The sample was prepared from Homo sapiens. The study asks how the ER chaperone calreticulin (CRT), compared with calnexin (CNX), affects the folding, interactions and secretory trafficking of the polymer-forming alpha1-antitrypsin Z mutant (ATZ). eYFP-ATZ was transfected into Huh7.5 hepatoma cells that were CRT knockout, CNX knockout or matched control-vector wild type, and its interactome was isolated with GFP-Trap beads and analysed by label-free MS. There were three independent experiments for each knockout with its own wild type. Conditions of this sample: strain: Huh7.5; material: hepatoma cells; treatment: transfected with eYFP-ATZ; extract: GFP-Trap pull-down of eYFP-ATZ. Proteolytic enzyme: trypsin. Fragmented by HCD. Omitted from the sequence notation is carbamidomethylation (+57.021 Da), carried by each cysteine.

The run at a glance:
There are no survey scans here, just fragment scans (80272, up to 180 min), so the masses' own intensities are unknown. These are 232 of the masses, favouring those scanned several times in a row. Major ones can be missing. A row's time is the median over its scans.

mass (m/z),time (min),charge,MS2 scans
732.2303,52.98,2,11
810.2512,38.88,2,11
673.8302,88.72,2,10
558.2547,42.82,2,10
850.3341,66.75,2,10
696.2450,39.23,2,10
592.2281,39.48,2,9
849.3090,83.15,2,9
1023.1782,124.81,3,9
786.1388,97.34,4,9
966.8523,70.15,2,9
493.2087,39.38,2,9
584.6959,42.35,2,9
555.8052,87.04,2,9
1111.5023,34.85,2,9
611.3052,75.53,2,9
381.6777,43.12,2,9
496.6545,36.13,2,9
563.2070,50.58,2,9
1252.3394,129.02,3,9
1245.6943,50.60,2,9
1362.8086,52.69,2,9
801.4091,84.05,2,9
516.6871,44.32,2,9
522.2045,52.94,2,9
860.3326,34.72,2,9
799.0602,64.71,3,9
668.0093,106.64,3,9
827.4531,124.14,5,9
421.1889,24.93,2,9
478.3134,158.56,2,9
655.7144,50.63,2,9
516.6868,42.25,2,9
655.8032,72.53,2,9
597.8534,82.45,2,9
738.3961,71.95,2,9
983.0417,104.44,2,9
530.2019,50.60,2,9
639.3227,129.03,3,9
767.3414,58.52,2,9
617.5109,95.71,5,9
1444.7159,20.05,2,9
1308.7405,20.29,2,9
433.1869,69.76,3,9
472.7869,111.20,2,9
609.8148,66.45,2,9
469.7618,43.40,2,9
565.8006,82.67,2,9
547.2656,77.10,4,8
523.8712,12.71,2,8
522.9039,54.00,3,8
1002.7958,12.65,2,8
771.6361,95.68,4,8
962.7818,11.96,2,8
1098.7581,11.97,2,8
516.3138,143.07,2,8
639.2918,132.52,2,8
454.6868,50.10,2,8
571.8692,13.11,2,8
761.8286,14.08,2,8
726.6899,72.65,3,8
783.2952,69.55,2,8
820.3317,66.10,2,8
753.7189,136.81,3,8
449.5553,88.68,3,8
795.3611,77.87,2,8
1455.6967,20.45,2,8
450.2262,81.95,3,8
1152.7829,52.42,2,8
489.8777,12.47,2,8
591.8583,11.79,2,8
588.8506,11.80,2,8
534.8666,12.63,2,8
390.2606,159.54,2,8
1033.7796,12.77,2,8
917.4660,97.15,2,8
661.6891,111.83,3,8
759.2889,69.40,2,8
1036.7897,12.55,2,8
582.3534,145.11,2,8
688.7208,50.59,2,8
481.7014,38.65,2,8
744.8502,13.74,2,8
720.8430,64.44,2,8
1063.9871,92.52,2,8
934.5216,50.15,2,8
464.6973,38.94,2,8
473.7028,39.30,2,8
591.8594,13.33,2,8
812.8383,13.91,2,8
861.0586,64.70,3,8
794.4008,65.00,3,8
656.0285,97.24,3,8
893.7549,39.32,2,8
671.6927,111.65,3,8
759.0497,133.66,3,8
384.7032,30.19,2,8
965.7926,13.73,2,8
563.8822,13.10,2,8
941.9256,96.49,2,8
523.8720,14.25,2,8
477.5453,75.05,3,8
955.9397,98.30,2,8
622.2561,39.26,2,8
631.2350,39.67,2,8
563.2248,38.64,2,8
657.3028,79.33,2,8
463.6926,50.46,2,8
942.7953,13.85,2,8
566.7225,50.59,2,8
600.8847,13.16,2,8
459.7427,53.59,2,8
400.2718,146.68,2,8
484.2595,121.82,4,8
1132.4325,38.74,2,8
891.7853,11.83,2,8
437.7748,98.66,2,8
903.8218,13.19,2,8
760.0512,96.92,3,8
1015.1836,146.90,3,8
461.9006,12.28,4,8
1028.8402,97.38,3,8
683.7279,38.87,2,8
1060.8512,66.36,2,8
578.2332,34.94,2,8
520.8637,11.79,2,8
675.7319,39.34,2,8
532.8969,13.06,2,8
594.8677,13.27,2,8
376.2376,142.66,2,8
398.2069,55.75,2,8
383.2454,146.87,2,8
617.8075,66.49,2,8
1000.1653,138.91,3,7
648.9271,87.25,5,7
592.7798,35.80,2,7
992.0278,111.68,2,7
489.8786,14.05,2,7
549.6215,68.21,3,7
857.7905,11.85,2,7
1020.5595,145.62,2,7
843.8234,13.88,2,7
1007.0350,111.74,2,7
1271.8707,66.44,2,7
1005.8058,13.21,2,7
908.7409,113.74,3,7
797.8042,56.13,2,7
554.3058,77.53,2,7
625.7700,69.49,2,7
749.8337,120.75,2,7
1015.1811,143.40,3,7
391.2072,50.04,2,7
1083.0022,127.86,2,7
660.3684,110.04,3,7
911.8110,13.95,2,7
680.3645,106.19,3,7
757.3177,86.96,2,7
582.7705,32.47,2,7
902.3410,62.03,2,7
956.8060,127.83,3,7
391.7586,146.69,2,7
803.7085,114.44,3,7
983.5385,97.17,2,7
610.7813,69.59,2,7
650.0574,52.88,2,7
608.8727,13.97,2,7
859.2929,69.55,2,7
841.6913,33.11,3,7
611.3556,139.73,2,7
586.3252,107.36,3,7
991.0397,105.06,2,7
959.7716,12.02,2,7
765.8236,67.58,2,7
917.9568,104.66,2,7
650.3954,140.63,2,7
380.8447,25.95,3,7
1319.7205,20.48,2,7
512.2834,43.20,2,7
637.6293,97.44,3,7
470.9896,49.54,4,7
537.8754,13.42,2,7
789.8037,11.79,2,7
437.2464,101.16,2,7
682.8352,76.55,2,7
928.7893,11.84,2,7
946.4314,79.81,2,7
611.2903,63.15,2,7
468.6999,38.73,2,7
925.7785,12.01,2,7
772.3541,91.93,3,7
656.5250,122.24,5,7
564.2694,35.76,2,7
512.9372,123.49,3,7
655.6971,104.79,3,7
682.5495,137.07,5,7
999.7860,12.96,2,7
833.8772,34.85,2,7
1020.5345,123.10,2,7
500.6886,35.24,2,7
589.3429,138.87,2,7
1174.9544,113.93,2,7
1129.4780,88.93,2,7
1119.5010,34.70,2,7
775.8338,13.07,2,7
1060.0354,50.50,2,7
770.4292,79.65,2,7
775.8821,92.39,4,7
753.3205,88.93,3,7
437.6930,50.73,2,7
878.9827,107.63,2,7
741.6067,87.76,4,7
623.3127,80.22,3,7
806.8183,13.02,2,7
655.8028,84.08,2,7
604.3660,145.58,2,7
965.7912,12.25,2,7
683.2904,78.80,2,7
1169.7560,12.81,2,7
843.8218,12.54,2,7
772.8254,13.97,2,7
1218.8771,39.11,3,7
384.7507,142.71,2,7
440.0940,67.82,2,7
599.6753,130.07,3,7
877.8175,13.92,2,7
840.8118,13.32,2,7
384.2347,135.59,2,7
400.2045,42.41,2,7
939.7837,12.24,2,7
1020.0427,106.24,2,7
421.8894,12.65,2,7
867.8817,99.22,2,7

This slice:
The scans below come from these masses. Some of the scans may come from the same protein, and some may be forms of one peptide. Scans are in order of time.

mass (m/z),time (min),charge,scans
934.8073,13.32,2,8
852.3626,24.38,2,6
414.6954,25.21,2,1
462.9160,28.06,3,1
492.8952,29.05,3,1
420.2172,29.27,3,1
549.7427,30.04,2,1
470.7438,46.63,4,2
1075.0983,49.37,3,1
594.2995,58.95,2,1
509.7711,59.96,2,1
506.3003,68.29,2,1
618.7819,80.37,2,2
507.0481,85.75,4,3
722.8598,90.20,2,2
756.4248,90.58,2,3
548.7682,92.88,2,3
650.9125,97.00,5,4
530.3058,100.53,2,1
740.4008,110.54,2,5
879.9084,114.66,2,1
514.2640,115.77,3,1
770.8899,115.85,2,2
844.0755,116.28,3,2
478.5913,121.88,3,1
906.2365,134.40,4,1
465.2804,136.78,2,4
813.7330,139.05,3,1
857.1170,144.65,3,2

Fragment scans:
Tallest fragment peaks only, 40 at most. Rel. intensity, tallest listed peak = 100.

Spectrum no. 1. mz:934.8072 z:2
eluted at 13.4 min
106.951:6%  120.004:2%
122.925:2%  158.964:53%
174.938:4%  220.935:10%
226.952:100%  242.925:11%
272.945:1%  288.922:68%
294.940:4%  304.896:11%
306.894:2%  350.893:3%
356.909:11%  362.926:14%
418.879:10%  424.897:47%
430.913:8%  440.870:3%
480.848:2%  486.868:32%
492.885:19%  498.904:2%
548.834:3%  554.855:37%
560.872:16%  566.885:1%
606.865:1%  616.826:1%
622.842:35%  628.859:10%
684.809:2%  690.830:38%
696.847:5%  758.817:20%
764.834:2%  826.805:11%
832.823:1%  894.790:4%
Likeliest peptide: unassigned

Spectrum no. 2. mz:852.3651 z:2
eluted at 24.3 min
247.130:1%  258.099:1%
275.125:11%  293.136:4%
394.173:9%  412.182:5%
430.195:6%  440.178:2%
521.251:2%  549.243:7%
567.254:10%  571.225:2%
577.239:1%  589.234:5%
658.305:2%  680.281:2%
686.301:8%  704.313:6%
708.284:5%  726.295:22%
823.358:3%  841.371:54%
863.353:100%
Likeliest peptide: SSECLSQAPESHESR (uncertain)
Source protein: Protein Shroom4 (SHROOM4, Q9ULL8), if the peptide is right
Assignments:
* 863.353 = b8
* 841.371 = y7
* 412.182 = y7-18(2+)
* 823.358 = y7-18
* 577.239 = b5

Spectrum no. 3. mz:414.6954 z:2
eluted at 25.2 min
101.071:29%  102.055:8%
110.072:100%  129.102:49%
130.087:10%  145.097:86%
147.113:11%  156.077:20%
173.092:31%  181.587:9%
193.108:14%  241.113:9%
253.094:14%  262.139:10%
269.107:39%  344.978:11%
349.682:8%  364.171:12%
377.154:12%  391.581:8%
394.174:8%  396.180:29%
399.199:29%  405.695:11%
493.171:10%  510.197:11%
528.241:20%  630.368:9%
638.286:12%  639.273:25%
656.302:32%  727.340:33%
Likeliest peptide: TAQEHDK (secure)
Source protein: Vacuolar protein sorting-associated protein VTA1 homolog (VTA1, Q9NP79)
Assignments:
* 110.072 = H immonium
* 145.097 = a2
* 129.102 = y1-18
* 727.340 = y6
* 656.302 = y5
* 173.092 = b2
* 101.071 = Q immonium
* 399.199 = y3
* 639.273 = y5-17
* 528.241 = y4
* 253.094 = int HD
* 364.171 = y6(2+)
* 638.286 = y5-18
* 147.113 = y1
* 405.695 = parent-18(2+)
* 510.197 = int QEHD
* 262.139 = y2
* 130.087 = y1-17
* 102.055 = E immonium

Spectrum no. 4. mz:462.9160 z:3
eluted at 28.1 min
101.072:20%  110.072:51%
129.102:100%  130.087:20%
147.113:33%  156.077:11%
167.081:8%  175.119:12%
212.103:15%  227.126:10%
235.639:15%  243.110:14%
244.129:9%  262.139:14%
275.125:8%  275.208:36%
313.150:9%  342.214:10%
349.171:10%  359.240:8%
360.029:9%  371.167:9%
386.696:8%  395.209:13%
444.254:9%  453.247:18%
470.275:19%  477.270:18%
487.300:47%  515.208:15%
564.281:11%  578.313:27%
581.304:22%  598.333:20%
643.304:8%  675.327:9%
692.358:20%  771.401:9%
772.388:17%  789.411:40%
Likeliest peptide: KVNQQPNTSDKK (secure)
Source protein: Ubiquitin carboxyl-terminal hydrolase 14 (USP14, P54578)
Assignments:
* 129.102 = y1-18
* 789.411 = y7
* 275.208 = y2
* 147.113 = y1
* 578.313 = y5
* 581.304 = b5-17
* 692.358 = y6
* 130.087 = y1-17
* 598.333 = b5
* 101.072 = Q immonium
* 470.275 = b4
* 453.247 = b4-17
* 477.270 = y4
* 772.388 = y7-17
* 515.208 = int PNTSD
* 235.639 = b4(2+)
* 212.103 = int PN
* 243.110 = int NQ
* 395.209 = y7(2+)
* 227.126 = b4-17(2+)
* 342.214 = b3
* 313.150 = int PNT
* 371.167 = int NQQ
* 771.401 = y7-18
* 244.129 = int DK
* 675.327 = y6-17
* 643.304 = int PNTSDK
* 386.696 = y7-17(2+)

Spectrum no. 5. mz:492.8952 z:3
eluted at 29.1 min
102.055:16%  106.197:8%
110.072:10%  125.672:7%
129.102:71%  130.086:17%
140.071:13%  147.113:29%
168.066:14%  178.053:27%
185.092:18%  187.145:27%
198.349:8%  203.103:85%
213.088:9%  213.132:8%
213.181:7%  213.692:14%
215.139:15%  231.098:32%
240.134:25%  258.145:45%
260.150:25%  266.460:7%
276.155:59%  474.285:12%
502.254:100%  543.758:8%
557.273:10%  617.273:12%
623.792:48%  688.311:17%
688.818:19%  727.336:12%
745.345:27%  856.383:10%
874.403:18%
Likeliest peptide: TEDEKEKDPEEK (secure)
Source protein: Histone deacetylase 1 (HDAC1, Q13547)
Assignments:
* 502.254 = y4
* 203.103 = y3(2+)
* 129.102 = y1-18
* 276.155 = y2
* 623.792 = y10(2+)
* 258.145 = y2-18
* 231.098 = b2
* 147.113 = y1
* 688.818 = y11(2+) iso1
* 874.403 = y7
* 688.311 = y11(2+)
* 130.086 = y1-17
* 102.055 = E immonium
* 617.273 = y5
* 557.273 = y9-18(2+)
* 213.088 = b2-18

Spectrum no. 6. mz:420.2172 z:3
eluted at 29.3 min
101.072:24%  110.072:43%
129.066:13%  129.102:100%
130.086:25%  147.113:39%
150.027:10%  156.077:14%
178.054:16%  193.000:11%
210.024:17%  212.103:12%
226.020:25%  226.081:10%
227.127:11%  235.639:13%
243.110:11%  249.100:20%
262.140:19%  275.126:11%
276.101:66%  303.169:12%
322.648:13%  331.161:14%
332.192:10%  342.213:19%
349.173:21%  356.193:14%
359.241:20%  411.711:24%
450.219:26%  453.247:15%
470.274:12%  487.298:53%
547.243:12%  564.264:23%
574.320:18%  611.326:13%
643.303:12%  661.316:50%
Compared with scan 4, this peptide measures about 128.10 Da lighter. The peaks in common include that scan's b3, b4, b4(2+) and y1. Shifted by that mass, divided by the ion's charge: that scan's y4 to 349.173 (y3 here), y5 to 450.219 (y4 here), y6 to 564.264 (y5 here), y7 to 661.316 (y6 here), y7(2+) to 331.161 (y6(2+) here).
Likeliest peptide: KVNQQPNTSDK (secure)
Source protein: Ubiquitin carboxyl-terminal hydrolase 14 (USP14, P54578)
Assignments:
* 129.102 = y1-18
* 661.316 = y6
* 147.113 = y1
* 450.219 = y4
* 130.086 = y1-17
* 101.072 = Q immonium
* 564.264 = y5
* 349.173 = y3
* 262.140 = y2
* 342.213 = b3
* 453.247 = b4-17
* 331.161 = y6(2+)
* 235.639 = b4(2+)
* 322.648 = y6-17(2+)
* 547.243 = y5-17
* 643.303 = y6-18
* 470.274 = b4
* 227.127 = b4-17(2+)

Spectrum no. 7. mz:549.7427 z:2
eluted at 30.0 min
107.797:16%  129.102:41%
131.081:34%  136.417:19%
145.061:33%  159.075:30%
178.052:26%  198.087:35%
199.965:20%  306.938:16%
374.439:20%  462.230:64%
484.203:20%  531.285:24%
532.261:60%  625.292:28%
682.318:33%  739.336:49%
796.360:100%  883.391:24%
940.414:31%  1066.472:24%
Likeliest peptide: ASGSGGGYGGGSGK (secure)
Source protein: Keratin, type I cytoskeletal 9 (KRT9, P35527) (or a close relative), a common contaminant
Assignments:
* 796.360 = y10
* 462.230 = y6
* 739.336 = y9
* 129.102 = y1-18
* 198.087 = b3-18
* 131.081 = a2
* 145.061 = int SG
* 682.318 = y8
* 940.414 = y12
* 159.075 = b2
* 625.292 = y7
* 883.391 = y11

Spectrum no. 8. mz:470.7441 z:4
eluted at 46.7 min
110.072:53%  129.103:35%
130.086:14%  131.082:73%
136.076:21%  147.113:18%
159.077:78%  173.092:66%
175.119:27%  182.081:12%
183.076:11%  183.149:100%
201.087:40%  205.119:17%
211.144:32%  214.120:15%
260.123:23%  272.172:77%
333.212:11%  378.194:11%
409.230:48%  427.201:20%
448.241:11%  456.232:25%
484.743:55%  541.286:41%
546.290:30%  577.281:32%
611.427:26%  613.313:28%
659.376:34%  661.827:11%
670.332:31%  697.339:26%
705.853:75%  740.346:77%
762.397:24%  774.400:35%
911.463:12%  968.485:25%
Likeliest peptide: IFHIVENDLYIDFGGK (probable)
Source protein: Small ribosomal subunit protein bS1m (MRPS28, Q9Y2Q9)
Assignments:
* 131.082 = y3(2+)
* 484.743 = b8(2+)
* 110.072 = H immonium
* 541.286 = b9(2+)
* 129.103 = y1-18
* 968.485 = b8
* 136.076 = Y immonium
* 147.113 = y1
* 130.086 = y1-17

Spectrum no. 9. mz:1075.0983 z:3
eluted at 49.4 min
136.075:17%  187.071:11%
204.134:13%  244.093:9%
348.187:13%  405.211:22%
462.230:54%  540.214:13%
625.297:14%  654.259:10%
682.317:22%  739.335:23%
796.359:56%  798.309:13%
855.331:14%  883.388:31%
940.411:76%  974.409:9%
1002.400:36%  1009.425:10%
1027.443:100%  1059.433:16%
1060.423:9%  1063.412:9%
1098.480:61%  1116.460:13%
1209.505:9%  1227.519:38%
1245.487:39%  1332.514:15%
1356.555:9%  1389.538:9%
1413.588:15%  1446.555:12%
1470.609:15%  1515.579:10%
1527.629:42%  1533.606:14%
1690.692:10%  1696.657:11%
Against scan 7, this peptide measures about 2124.80 Da heavier. Shared peaks include that scan's y6, y7, y8, y9, y10, y11 and y12.
Likeliest peptide: GGSGGSHGGGSGFGGESGGSYGGGEEASGSGGGYGGGSGK (secure)
Source protein: Keratin, type I cytoskeletal 9 (KRT9, P35527) (or a close relative), a common contaminant
Assignments:
* 1027.443 = y13
* 940.411 = y12
* 1098.480 = y14
* 796.359 = y10
* 462.230 = y6
* 1527.629 = y19
* 1245.487 = b16
* 1227.519 = y15
* 1002.400 = b13
* 883.388 = y11
* 739.335 = y9
* 405.211 = y5
* 682.317 = y8
* 136.075 = Y immonium
* 1059.433 = b14
* 1332.514 = b17
* 1413.588 = y17
* 1470.609 = y18
* 1533.606 = b20
* 625.297 = y7
* 855.331 = b12
* 798.309 = b11
* 348.187 = y4
* 540.214 = b7
* 204.134 = y2
* 1446.555 = b19
* 1696.657 = b21
* 187.071 = int GE
* 1515.579 = b20-18
* 1690.692 = y20
* 1009.425 = y13-18
* 654.259 = b9
* 974.409 = a13
* 1209.505 = y15-18
* 1063.412 = b26(2+)
* 1389.538 = b18
* 1356.555 = y16
* 244.093 = int GGE

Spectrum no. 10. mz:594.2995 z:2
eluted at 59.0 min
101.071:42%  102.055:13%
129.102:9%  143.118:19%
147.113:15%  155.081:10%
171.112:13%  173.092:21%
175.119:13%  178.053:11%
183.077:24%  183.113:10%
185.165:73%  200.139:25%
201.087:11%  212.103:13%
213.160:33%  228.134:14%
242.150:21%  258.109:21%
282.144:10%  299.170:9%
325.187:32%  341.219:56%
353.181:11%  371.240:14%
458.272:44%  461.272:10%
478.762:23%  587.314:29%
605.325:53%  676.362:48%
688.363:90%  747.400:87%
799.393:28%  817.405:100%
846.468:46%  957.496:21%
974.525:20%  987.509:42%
Likeliest peptide: EAGLETESPVR (secure)
Source protein: Peptidyl-prolyl cis-trans isomerase FKBP11 (FKBP11, Q9NYL4)
Assignments:
* 817.405 = y7
* 688.363 = y6
* 458.272 = y4
* 987.509 = y9
* 587.314 = y5
* 799.393 = y7-18
* 183.077 = b2-18
* 173.092 = a2
* 242.150 = int AGL
* 258.109 = b3
* 371.240 = y3
* 175.119 = y1
* 102.055 = a1
* 353.181 = b4-18
* 201.087 = b2

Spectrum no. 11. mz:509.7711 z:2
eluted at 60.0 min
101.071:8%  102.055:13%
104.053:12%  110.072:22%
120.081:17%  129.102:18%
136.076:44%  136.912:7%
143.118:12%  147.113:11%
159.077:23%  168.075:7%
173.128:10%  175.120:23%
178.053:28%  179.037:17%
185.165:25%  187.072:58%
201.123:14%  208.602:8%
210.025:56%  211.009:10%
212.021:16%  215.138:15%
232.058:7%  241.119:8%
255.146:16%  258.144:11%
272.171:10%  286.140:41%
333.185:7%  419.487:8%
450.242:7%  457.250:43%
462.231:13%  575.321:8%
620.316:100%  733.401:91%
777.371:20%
Likeliest peptide: DAVIYGQPR (secure)
Source protein: Serine palmitoyltransferase 3 (SPTLC3, Q9NUV7)
Assignments:
* 620.316 = y5
* 733.401 = y6
* 187.072 = b2
* 136.076 = Y immonium
* 457.250 = y4
* 286.140 = b3
* 175.120 = y1
* 159.077 = a2
* 255.146 = y2-17
* 258.144 = a3
* 272.171 = y2
* 101.071 = Q immonium

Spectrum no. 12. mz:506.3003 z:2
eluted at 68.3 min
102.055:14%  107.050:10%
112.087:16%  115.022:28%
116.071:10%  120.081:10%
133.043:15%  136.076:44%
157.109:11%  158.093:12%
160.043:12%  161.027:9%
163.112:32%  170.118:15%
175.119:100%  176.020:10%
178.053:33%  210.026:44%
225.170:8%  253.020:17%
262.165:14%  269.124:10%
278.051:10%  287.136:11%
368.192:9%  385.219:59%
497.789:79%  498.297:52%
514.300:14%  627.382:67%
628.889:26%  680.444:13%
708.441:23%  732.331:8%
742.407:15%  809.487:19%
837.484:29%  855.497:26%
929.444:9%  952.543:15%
Likeliest peptide: RLDLPIER (secure)
Source protein: CTP synthase 1 (CTPS1, P17812)
Assignments:
* 175.119 = y1
* 497.789 = parent-17(2+)
* 627.382 = y5
* 385.219 = b3
* 498.297 = b4
* 837.484 = b7
* 855.497 = y7
* 708.441 = b6
* 809.487 = a7
* 112.087 = R-17 immonium
* 742.407 = y6
* 514.300 = y4
* 102.055 = E immonium
* 680.444 = a6
* 158.093 = y1-17
* 157.109 = y1-18
* 287.136 = y2-17
* 368.192 = b3-17

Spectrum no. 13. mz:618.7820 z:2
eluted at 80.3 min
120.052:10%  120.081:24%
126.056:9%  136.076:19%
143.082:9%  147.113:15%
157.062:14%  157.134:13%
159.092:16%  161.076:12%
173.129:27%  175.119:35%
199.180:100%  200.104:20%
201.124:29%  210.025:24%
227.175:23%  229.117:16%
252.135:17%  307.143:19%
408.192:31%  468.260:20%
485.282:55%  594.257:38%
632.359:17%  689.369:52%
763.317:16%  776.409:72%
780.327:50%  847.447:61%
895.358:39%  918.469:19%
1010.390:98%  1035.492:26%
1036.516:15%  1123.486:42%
Likeliest peptide: ILDDWGETCK (secure)
Source protein: Mesencephalic astrocyte-derived neurotrophic factor (MANF, P55145)
Assignments:
* 199.180 = a2
* 1010.390 = y8
* 895.358 = y7
* 594.257 = y5
* 408.192 = y3
* 201.124 = int LD-28
* 227.175 = b2
* 307.143 = y2
* 229.117 = int LD
* 159.092 = W immonium
* 763.317 = y6-17
* 147.113 = y1

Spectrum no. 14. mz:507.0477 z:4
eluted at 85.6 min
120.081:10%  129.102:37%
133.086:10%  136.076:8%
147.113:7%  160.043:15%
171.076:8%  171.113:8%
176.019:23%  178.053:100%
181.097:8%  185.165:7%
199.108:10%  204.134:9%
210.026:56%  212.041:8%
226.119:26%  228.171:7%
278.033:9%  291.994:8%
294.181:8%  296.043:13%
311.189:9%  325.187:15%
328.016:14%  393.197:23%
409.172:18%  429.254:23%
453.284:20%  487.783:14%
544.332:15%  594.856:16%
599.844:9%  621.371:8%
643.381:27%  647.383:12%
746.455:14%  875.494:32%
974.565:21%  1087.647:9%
Likeliest peptide: KVPQVSTPTLVEVSRSLGK (secure)
Source protein: Albumin (ALB, P02769, Bos taurus), a common contaminant
Assignments:
* 129.102 = y1-18
* 875.494 = y8
* 643.381 = y12(2+)
* 429.254 = y12(3+)
* 974.565 = y9
* 453.284 = b4
* 594.856 = y11(2+)
* 325.187 = int VPQ
* 544.332 = y10(2+)
* 746.455 = y7
* 487.783 = y9(2+)
* 647.383 = y6
* 1087.647 = y10
* 204.134 = y2
* 311.189 = b6-18(2+)
* 621.371 = b6-18
* 228.171 = b2
* 147.113 = y1

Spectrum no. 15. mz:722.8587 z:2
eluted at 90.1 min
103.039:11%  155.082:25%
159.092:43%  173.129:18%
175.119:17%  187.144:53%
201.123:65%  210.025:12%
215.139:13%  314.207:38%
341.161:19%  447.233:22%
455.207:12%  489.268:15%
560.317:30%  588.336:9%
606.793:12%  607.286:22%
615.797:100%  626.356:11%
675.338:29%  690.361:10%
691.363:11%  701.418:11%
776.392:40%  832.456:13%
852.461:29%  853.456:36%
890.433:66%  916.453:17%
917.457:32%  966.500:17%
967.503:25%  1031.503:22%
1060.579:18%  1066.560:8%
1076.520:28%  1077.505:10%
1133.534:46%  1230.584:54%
Likeliest peptide: TLPGWNTDISNAR (probable)
Source protein: Adenylosuccinate synthetase isozyme 2 (ADSS2, P30520)
Assignments:
* 615.797 = y11(2+)
* 890.433 = y8
* 201.123 = int IS
* 1230.584 = y11
* 187.144 = a2
* 1133.534 = y10
* 159.092 = W immonium
* 776.392 = y7
* 560.317 = y5
* 675.338 = y6
* 1076.520 = y9
* 155.082 = int PG
* 447.233 = y4
* 607.286 = y11-17(2+)
* 341.161 = int PGW
* 173.129 = int IS-28
* 175.119 = y1
* 215.139 = b2
* 606.793 = y11-18(2+)
* 455.207 = int PGWN

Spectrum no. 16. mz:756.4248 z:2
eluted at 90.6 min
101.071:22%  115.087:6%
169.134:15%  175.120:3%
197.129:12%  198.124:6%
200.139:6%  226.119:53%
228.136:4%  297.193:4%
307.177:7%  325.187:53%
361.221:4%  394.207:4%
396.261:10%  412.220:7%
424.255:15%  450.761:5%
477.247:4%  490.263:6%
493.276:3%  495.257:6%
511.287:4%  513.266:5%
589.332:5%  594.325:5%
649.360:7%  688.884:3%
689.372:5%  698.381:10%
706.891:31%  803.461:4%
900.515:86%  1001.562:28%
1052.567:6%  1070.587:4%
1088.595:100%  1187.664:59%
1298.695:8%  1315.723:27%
Likeliest peptide: VPQVSTPTLVEVSR (secure)
Source protein: Albumin (ALB, P02769, Bos taurus), a common contaminant
Assignments:
* 1088.595 = y10
* 900.515 = y8
* 1187.664 = y11
* 226.119 = int PQ
* 325.187 = b3
* 706.891 = y13(2+)
* 1001.562 = y9
* 1315.723 = y12
* 101.071 = Q immonium
* 424.255 = b4
* 169.134 = a2
* 197.129 = b2
* 698.381 = y13-17(2+)
* 396.261 = a4
* 1298.695 = y12-17
* 307.177 = b3-18
* 412.220 = int PQVS
* 649.360 = y12-18(2+)
* 490.263 = y4
* 198.124 = int PQ-28
* 200.139 = int QV-28
* 589.332 = y5
* 450.761 = y8(2+)
* 513.266 = int PQVST
* 361.221 = y3
* 297.193 = a3
* 1070.587 = y10-18
* 511.287 = b5
* 228.136 = int QV
* 803.461 = y7
* 493.276 = b5-18
* 175.120 = y1

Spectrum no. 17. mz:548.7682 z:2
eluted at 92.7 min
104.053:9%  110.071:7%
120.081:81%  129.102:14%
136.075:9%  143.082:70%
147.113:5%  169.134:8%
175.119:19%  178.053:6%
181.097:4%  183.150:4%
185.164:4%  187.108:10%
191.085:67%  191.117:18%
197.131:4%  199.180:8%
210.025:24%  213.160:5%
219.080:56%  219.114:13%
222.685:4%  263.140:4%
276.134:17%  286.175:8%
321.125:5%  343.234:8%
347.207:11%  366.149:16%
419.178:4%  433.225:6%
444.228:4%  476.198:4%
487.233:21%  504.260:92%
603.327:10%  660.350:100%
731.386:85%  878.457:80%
Likeliest peptide: SMFAGVPTMR (secure)
Source protein: Surfeit locus protein 4 (SURF4, O15260)
Assignments:
* 660.350 = y6
* 504.260 = y4
* 731.386 = y7
* 120.081 = F immonium
* 878.457 = y8
* 191.085 = a2
* 219.080 = b2
* 487.233 = y4-17
* 175.119 = y1
* 191.117 = int FA-28
* 276.134 = int FAG
* 366.149 = b3
* 219.114 = int FA
* 603.327 = y5
* 104.053 = M immonium
* 169.134 = int VP-28
* 197.131 = int VP
* 476.198 = b5-18
* 419.178 = b4-18

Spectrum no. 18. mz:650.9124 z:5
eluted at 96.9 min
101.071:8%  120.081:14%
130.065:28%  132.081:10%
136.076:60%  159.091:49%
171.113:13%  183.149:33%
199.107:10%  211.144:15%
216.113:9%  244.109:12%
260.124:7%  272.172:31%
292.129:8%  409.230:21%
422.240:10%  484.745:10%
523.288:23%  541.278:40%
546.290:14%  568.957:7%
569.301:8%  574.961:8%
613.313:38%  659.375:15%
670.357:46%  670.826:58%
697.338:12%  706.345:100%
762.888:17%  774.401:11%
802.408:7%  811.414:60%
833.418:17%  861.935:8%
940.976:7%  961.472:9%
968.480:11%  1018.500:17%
Likeliest peptide: none found

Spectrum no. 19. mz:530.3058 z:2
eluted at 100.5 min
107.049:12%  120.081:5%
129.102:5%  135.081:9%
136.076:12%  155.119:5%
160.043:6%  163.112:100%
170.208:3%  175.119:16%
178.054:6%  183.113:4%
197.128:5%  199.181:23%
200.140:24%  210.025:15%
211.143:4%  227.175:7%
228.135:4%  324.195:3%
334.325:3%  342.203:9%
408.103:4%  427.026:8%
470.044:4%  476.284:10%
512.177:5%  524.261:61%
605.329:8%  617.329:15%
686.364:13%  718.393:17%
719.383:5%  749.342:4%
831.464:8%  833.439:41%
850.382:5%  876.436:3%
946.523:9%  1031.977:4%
Likeliest peptide: LLDLELTSR (secure)
Source protein: Small ribosomal subunit protein bS1m (MRPS28, Q9Y2Q9)
Assignments:
* 833.439 = y7
* 199.181 = a2
* 175.119 = y1
* 476.284 = y4
* 946.523 = y8
* 342.203 = b3
* 605.329 = y5
* 227.175 = b2
* 324.195 = b3-18

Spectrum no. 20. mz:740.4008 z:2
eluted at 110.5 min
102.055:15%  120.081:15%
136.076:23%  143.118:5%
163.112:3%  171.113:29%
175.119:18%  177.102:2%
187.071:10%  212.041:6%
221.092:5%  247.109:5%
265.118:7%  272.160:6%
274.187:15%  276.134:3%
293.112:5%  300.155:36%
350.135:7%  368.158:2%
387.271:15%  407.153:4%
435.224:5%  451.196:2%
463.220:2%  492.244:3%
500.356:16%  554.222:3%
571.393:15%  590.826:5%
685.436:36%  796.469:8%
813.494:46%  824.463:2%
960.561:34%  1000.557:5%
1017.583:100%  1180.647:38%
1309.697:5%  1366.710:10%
Likeliest peptide: LGEYGFQNALIVR (secure)
Source protein: Albumin (ALB, P02769, Bos taurus), a common contaminant
Assignments:
* 1017.583 = y9
* 813.494 = y7
* 1180.647 = y10
* 685.436 = y6
* 300.155 = b3
* 960.561 = y8
* 171.113 = b2
* 136.076 = Y immonium
* 175.119 = y1
* 500.356 = y4
* 274.187 = y2
* 102.055 = E immonium
* 571.393 = y5
* 120.081 = F immonium
* 387.271 = y3
* 187.071 = int GE
* 1366.710 = y12
* 796.469 = y7-17
* 350.135 = int GEY
* 265.118 = int EY-28
* 272.160 = a3
* 143.118 = a2
* 1309.697 = y11
* 435.224 = a4
* 590.826 = y10(2+)
* 1000.557 = y9-17
* 221.092 = int YG
* 293.112 = int EY
* 407.153 = int GEYG
* 276.134 = int FQ
* 368.158 = int YGF
* 463.220 = b4

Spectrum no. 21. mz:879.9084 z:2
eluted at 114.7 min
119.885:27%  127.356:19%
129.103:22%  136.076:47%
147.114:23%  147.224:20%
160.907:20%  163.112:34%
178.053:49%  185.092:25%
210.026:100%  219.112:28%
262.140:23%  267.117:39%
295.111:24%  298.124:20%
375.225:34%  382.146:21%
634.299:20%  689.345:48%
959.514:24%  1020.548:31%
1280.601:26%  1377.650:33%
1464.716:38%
Likeliest peptide: YMSPMEAQEFGILDK (secure)
Source protein: ATP-dependent Clp protease proteolytic subunit, mitochondrial (CLPP, Q16740)
Assignments:
* 689.345 = y12(2+)
* 136.076 = Y immonium
* 267.117 = a2
* 1464.716 = y13
* 375.225 = y3
* 1377.650 = y12
* 1020.548 = y9
* 1280.601 = y11
* 185.092 = int SP
* 295.111 = b2
* 147.114 = y1
* 262.140 = y2
* 129.103 = y1-18
* 382.146 = b3

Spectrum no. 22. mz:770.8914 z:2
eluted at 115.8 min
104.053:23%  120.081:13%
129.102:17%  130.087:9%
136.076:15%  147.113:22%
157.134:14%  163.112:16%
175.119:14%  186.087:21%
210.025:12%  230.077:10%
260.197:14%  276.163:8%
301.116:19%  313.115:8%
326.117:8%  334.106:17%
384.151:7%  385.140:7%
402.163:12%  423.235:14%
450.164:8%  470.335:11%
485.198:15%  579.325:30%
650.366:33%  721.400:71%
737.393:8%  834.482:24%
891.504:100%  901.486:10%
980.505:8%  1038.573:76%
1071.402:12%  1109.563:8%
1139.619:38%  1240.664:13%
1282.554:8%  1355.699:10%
Likeliest peptide: ANDTTFGLAAGVFTR (secure)
Source protein: 4-trimethylaminobutyraldehyde dehydrogenase (ALDH9A1, P49189)
Assignments:
* 891.504 = y9
* 1038.573 = y10
* 721.400 = y7
* 1139.619 = y11
* 650.366 = y6
* 579.325 = y5
* 834.482 = y8
* 186.087 = b2
* 301.116 = b3
* 485.198 = b5-18
* 175.119 = y1
* 423.235 = y3
* 1240.664 = y12
* 120.081 = F immonium
* 402.163 = b4
* 230.077 = int ND
* 1355.699 = y13
* 276.163 = y2
* 384.151 = b4-18
* 385.140 = b4-17

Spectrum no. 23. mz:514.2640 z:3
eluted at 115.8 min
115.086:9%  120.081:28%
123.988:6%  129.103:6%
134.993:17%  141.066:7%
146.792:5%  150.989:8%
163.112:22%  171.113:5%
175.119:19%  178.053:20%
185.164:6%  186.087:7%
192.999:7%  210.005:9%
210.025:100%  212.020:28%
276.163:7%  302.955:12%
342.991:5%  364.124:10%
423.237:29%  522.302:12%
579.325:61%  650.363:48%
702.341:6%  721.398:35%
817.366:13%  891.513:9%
Same neutral mass as scan 22, in a different charge state and at about the same time. Shared peaks include that scan's b2, y1, y2, y3, y5, y6, y7 and y9.
Likeliest peptide: ANDTTFGLAAGVFTR (secure)
Source protein: 4-trimethylaminobutyraldehyde dehydrogenase (ALDH9A1, P49189)
Assignments:
* 579.325 = y5
* 650.363 = y6
* 721.398 = y7
* 423.237 = y3
* 120.081 = F immonium
* 175.119 = y1
* 522.302 = y4
* 891.513 = y9
* 276.163 = y2
* 186.087 = b2
* 171.113 = int GL

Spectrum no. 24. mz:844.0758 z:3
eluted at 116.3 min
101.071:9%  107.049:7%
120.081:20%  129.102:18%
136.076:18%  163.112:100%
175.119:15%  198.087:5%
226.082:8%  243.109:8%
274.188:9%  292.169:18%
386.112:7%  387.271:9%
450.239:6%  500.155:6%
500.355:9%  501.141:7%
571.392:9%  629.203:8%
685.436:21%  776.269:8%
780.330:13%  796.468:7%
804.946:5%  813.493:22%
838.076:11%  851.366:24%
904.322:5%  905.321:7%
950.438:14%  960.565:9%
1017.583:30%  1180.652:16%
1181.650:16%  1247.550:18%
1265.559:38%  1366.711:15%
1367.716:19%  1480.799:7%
Likeliest peptide: QNCDQFEKLGEYGFQNALIVR with an M+1 precursor (favoured)
Source protein: Albumin (ALB, P02769, Bos taurus), a common contaminant, if the peptide is right
Assignments:
* 1017.583 = y9
* 813.493 = y7
* 685.436 = y6
* 120.081 = F immonium
* 1367.716 = y12 iso1
* 136.076 = Y immonium
* 1181.650 = y10 iso1
* 1180.652 = y10
* 1366.711 = y12
* 175.119 = y1
* 838.076 = parent-17(3+)
* 387.271 = y3
* 101.071 = a1
* 960.565 = y8
* 274.188 = y2
* 571.392 = y5
* 500.355 = y4
* 226.082 = b2-17
* 243.109 = b2
* 629.203 = b5-17
* 776.269 = b6-17
* 386.112 = b3-17
* 905.321 = b7-18 iso1
* 796.468 = y7-17
* 501.141 = b4-17
* 500.155 = b4-18
* 904.322 = b7-18

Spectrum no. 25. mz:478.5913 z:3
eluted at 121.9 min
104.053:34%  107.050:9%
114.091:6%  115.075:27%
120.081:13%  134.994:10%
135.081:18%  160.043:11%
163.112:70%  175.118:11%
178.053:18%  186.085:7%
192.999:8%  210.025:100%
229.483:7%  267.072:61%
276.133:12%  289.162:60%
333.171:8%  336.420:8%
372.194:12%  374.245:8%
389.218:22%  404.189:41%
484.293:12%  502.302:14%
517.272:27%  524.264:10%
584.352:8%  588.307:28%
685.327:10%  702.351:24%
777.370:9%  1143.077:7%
Likeliest peptide: QFILVMNALDNR (secure)
Source protein: SUMO-activating enzyme subunit 2 (UBA2, Q9UBT2)
Assignments:
* 289.162 = y2
* 404.189 = y3
* 104.053 = M immonium
* 588.307 = y5
* 517.272 = y4
* 702.351 = y6
* 389.218 = b3
* 502.302 = b4
* 120.081 = F immonium
* 372.194 = b3-17
* 484.293 = b4-18
* 276.133 = b2
* 175.118 = y1
* 685.327 = y6-17
* 374.245 = int FIL
* 186.085 = int NA

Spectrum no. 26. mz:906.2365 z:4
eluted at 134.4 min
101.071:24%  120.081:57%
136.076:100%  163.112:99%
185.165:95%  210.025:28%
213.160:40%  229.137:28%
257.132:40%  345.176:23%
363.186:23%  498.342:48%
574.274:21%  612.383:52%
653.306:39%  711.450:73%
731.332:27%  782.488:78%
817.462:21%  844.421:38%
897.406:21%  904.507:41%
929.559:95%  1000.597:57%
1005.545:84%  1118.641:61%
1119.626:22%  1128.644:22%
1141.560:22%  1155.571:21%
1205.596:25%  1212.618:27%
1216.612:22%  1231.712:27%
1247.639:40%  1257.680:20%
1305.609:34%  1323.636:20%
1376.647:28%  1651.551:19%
Likeliest peptide: VIGTLEEVHMPQN(deam)GINHPGITALAQAFAVNPLLR (favoured); else VIGTLEEVHMPQNGIN(deam)HPGITALAQAFAVNPLLR (outside chance)
The site of the modification is ambiguous.
Source protein: Ran GTPase-activating protein 1 (RANGAP1, P46060)
Assignments (top candidate):
* 929.559 = y8
* 185.165 = a2
* 782.488 = y7
* 711.450 = y6
* 1000.597 = y9
* 120.081 = F immonium
* 612.383 = y5
* 498.342 = y4
* 213.160 = b2
* 1247.639 = b24(2+)
* 101.071 = Q immonium
* 1128.644 = y10
* 1155.571 = b22(2+)

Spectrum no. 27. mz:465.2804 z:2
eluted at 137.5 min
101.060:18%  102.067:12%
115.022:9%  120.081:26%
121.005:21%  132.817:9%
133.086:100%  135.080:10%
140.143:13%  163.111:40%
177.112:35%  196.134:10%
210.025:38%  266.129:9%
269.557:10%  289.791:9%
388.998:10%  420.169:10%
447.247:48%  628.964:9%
Likeliest peptide: VAVRGGDKK (uncertain)
Source protein: Obg-like ATPase 1 (OLA1, Q9NTK5), if the peptide is right
Assignments:
* 447.247 = y4

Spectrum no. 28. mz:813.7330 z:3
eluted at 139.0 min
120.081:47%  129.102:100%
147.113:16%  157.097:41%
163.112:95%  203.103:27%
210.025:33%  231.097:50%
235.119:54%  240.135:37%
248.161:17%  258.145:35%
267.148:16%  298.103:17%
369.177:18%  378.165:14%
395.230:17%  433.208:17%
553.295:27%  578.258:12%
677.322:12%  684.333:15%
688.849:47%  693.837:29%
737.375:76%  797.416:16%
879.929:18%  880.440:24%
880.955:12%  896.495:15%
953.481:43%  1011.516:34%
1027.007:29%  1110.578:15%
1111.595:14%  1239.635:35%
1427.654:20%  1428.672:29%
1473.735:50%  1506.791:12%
Likeliest peptide: GVTEFFGLDPHEVDVLMGTFTK (secure)
Source protein: Serine palmitoyltransferase 3 (SPTLC3, Q9NUV7)
Assignments:
* 129.102 = a2
* 737.375 = y13(2+)
* 235.119 = int PH
* 231.097 = int TE
* 1473.735 = y13
* 688.849 = y12(2+)
* 120.081 = F immonium
* 953.481 = y17(2+)
* 157.097 = b2
* 240.135 = b3-18
* 1239.635 = y11
* 258.145 = b3
* 1011.516 = y9
* 1027.007 = y18(2+)
* 1428.672 = b13
* 553.295 = y5
* 203.103 = int TE-28
* 879.929 = y16(2+)
* 369.177 = b4-18
* 395.230 = y3
* 248.161 = y2
* 433.208 = int FGLD
* 147.113 = y1
* 797.416 = y7
* 1110.578 = y10
* 896.495 = y8
* 684.333 = y6
* 378.165 = int TEF
* 578.258 = int PHEVD
* 677.322 = int PHEVDV

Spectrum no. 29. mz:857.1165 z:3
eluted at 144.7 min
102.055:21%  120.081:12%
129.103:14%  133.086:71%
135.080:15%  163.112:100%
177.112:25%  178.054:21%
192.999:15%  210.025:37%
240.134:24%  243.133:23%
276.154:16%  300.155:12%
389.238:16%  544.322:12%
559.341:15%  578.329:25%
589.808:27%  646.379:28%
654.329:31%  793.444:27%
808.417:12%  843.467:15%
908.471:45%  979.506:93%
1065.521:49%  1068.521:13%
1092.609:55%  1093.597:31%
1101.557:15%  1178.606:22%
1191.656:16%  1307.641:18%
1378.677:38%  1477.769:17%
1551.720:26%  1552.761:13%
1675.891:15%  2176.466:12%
Likeliest peptide: (pyro)-QKPQITEEQLEAVIADFSGLLEK (secure)
Source protein: Alpha-fetoprotein (AFP, P02771)
Assignments:
* 979.506 = y9
* 1092.609 = y10
* 1065.521 = b9
* 908.471 = y8
* 1378.677 = b12
* 654.329 = b11(2+)
* 646.379 = y6
* 589.808 = b10(2+)
* 793.444 = y7
* 578.329 = b5
* 240.134 = b2
* 243.133 = int LE
* 1178.606 = b10
* 102.055 = E immonium
* 1307.641 = b11
* 1477.769 = b13
* 389.238 = y3
* 1191.656 = y11
* 276.154 = y2
* 559.341 = y5
* 129.103 = y1-18
* 120.081 = F immonium
* 808.417 = b7
* 300.155 = int EAV

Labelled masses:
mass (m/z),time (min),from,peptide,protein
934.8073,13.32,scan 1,unknown,-
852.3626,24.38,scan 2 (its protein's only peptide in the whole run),SSECLSQAPESHESR (uncertain),"SHROOM4, if the peptide is right (rests on one peptide)"
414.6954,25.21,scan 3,TAQEHDK,VTA1
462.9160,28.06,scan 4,KVNQQPNTSDKK,USP14
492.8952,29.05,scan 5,TEDEKEKDPEEK,HDAC1
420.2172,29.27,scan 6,KVNQQPNTSDK,USP14
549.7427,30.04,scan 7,ASGSGGGYGGGSGK,"KRT9 (or a close relative), a contaminant"
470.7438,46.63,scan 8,IFHIVENDLYIDFGGK,MRPS28
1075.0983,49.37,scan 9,GGSGGSHGGGSGFGGESGGSYGGGEEASGSGGGYGGGSGK,"KRT9 (or a close relative), a contaminant"
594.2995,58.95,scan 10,EAGLETESPVR,FKBP11
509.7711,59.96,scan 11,DAVIYGQPR,SPTLC3
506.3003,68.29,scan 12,RLDLPIER,CTPS1
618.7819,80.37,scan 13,ILDDWGETCK,MANF
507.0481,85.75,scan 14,KVPQVSTPTLVEVSRSLGK,"ALB of Bos taurus, a contaminant"
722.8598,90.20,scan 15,TLPGWNTDISNAR,ADSS2
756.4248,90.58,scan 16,VPQVSTPTLVEVSR,"ALB of Bos taurus, a contaminant"
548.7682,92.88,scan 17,SMFAGVPTMR,SURF4
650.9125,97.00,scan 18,unknown,-
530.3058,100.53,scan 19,LLDLELTSR,MRPS28
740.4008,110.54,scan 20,LGEYGFQNALIVR,"ALB of Bos taurus, a contaminant"
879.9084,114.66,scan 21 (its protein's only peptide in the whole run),YMSPMEAQEFGILDK,CLPP (rests on one peptide)
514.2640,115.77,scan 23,ANDTTFGLAAGVFTR,ALDH9A1
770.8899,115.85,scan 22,ANDTTFGLAAGVFTR,ALDH9A1
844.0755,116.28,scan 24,QNCDQFEKLGEYGFQNALIVR with an M+1 precursor (uncertain),"ALB of Bos taurus, a contaminant, if the peptide is right"
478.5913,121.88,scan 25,QFILVMNALDNR,UBA2
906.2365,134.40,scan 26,VIGTLEEVHMPQN(deam)GINHPGITALAQAFAVNPLLR (site uncertain),RANGAP1
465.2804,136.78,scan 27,VAVRGGDKK (uncertain),"OLA1, if the peptide is right"
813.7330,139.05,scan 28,GVTEFFGLDPHEVDVLMGTFTK,SPTLC3
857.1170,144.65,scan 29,(pyro)-QKPQITEEQLEAVIADFSGLLEK,AFP

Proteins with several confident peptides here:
- Scans 4 and 6: 2 peptides of Ubiquitin carboxyl-terminal hydrolase 14 (USP14, P54578). These scans cover residues 381-392 of its 494 residues.
- Scans 7 and 9: 2 peptides of Keratin, type I cytoskeletal 9 (KRT9, P35527), a common contaminant. These scans cover residues 580-619 of its 623 residues.
- Scans 8 and 19: 2 peptides of Small ribosomal subunit protein bS1m (MRPS28, Q9Y2Q9). These scans cover residues 104-119 and 144-152 of its 187 residues.
- Scans 11 and 28: 2 peptides of Serine palmitoyltransferase 3 (SPTLC3, Q9NUV7). These scans cover residues 286-294 and 350-371 of its 552 residues.
- Scans 14, 16 and 20: 3 peptides of Albumin (ALB, P02769, Bos taurus), a common contaminant. These scans cover residues 421-433 and 437-455 of its 607 residues. Scan 24 may belong here too.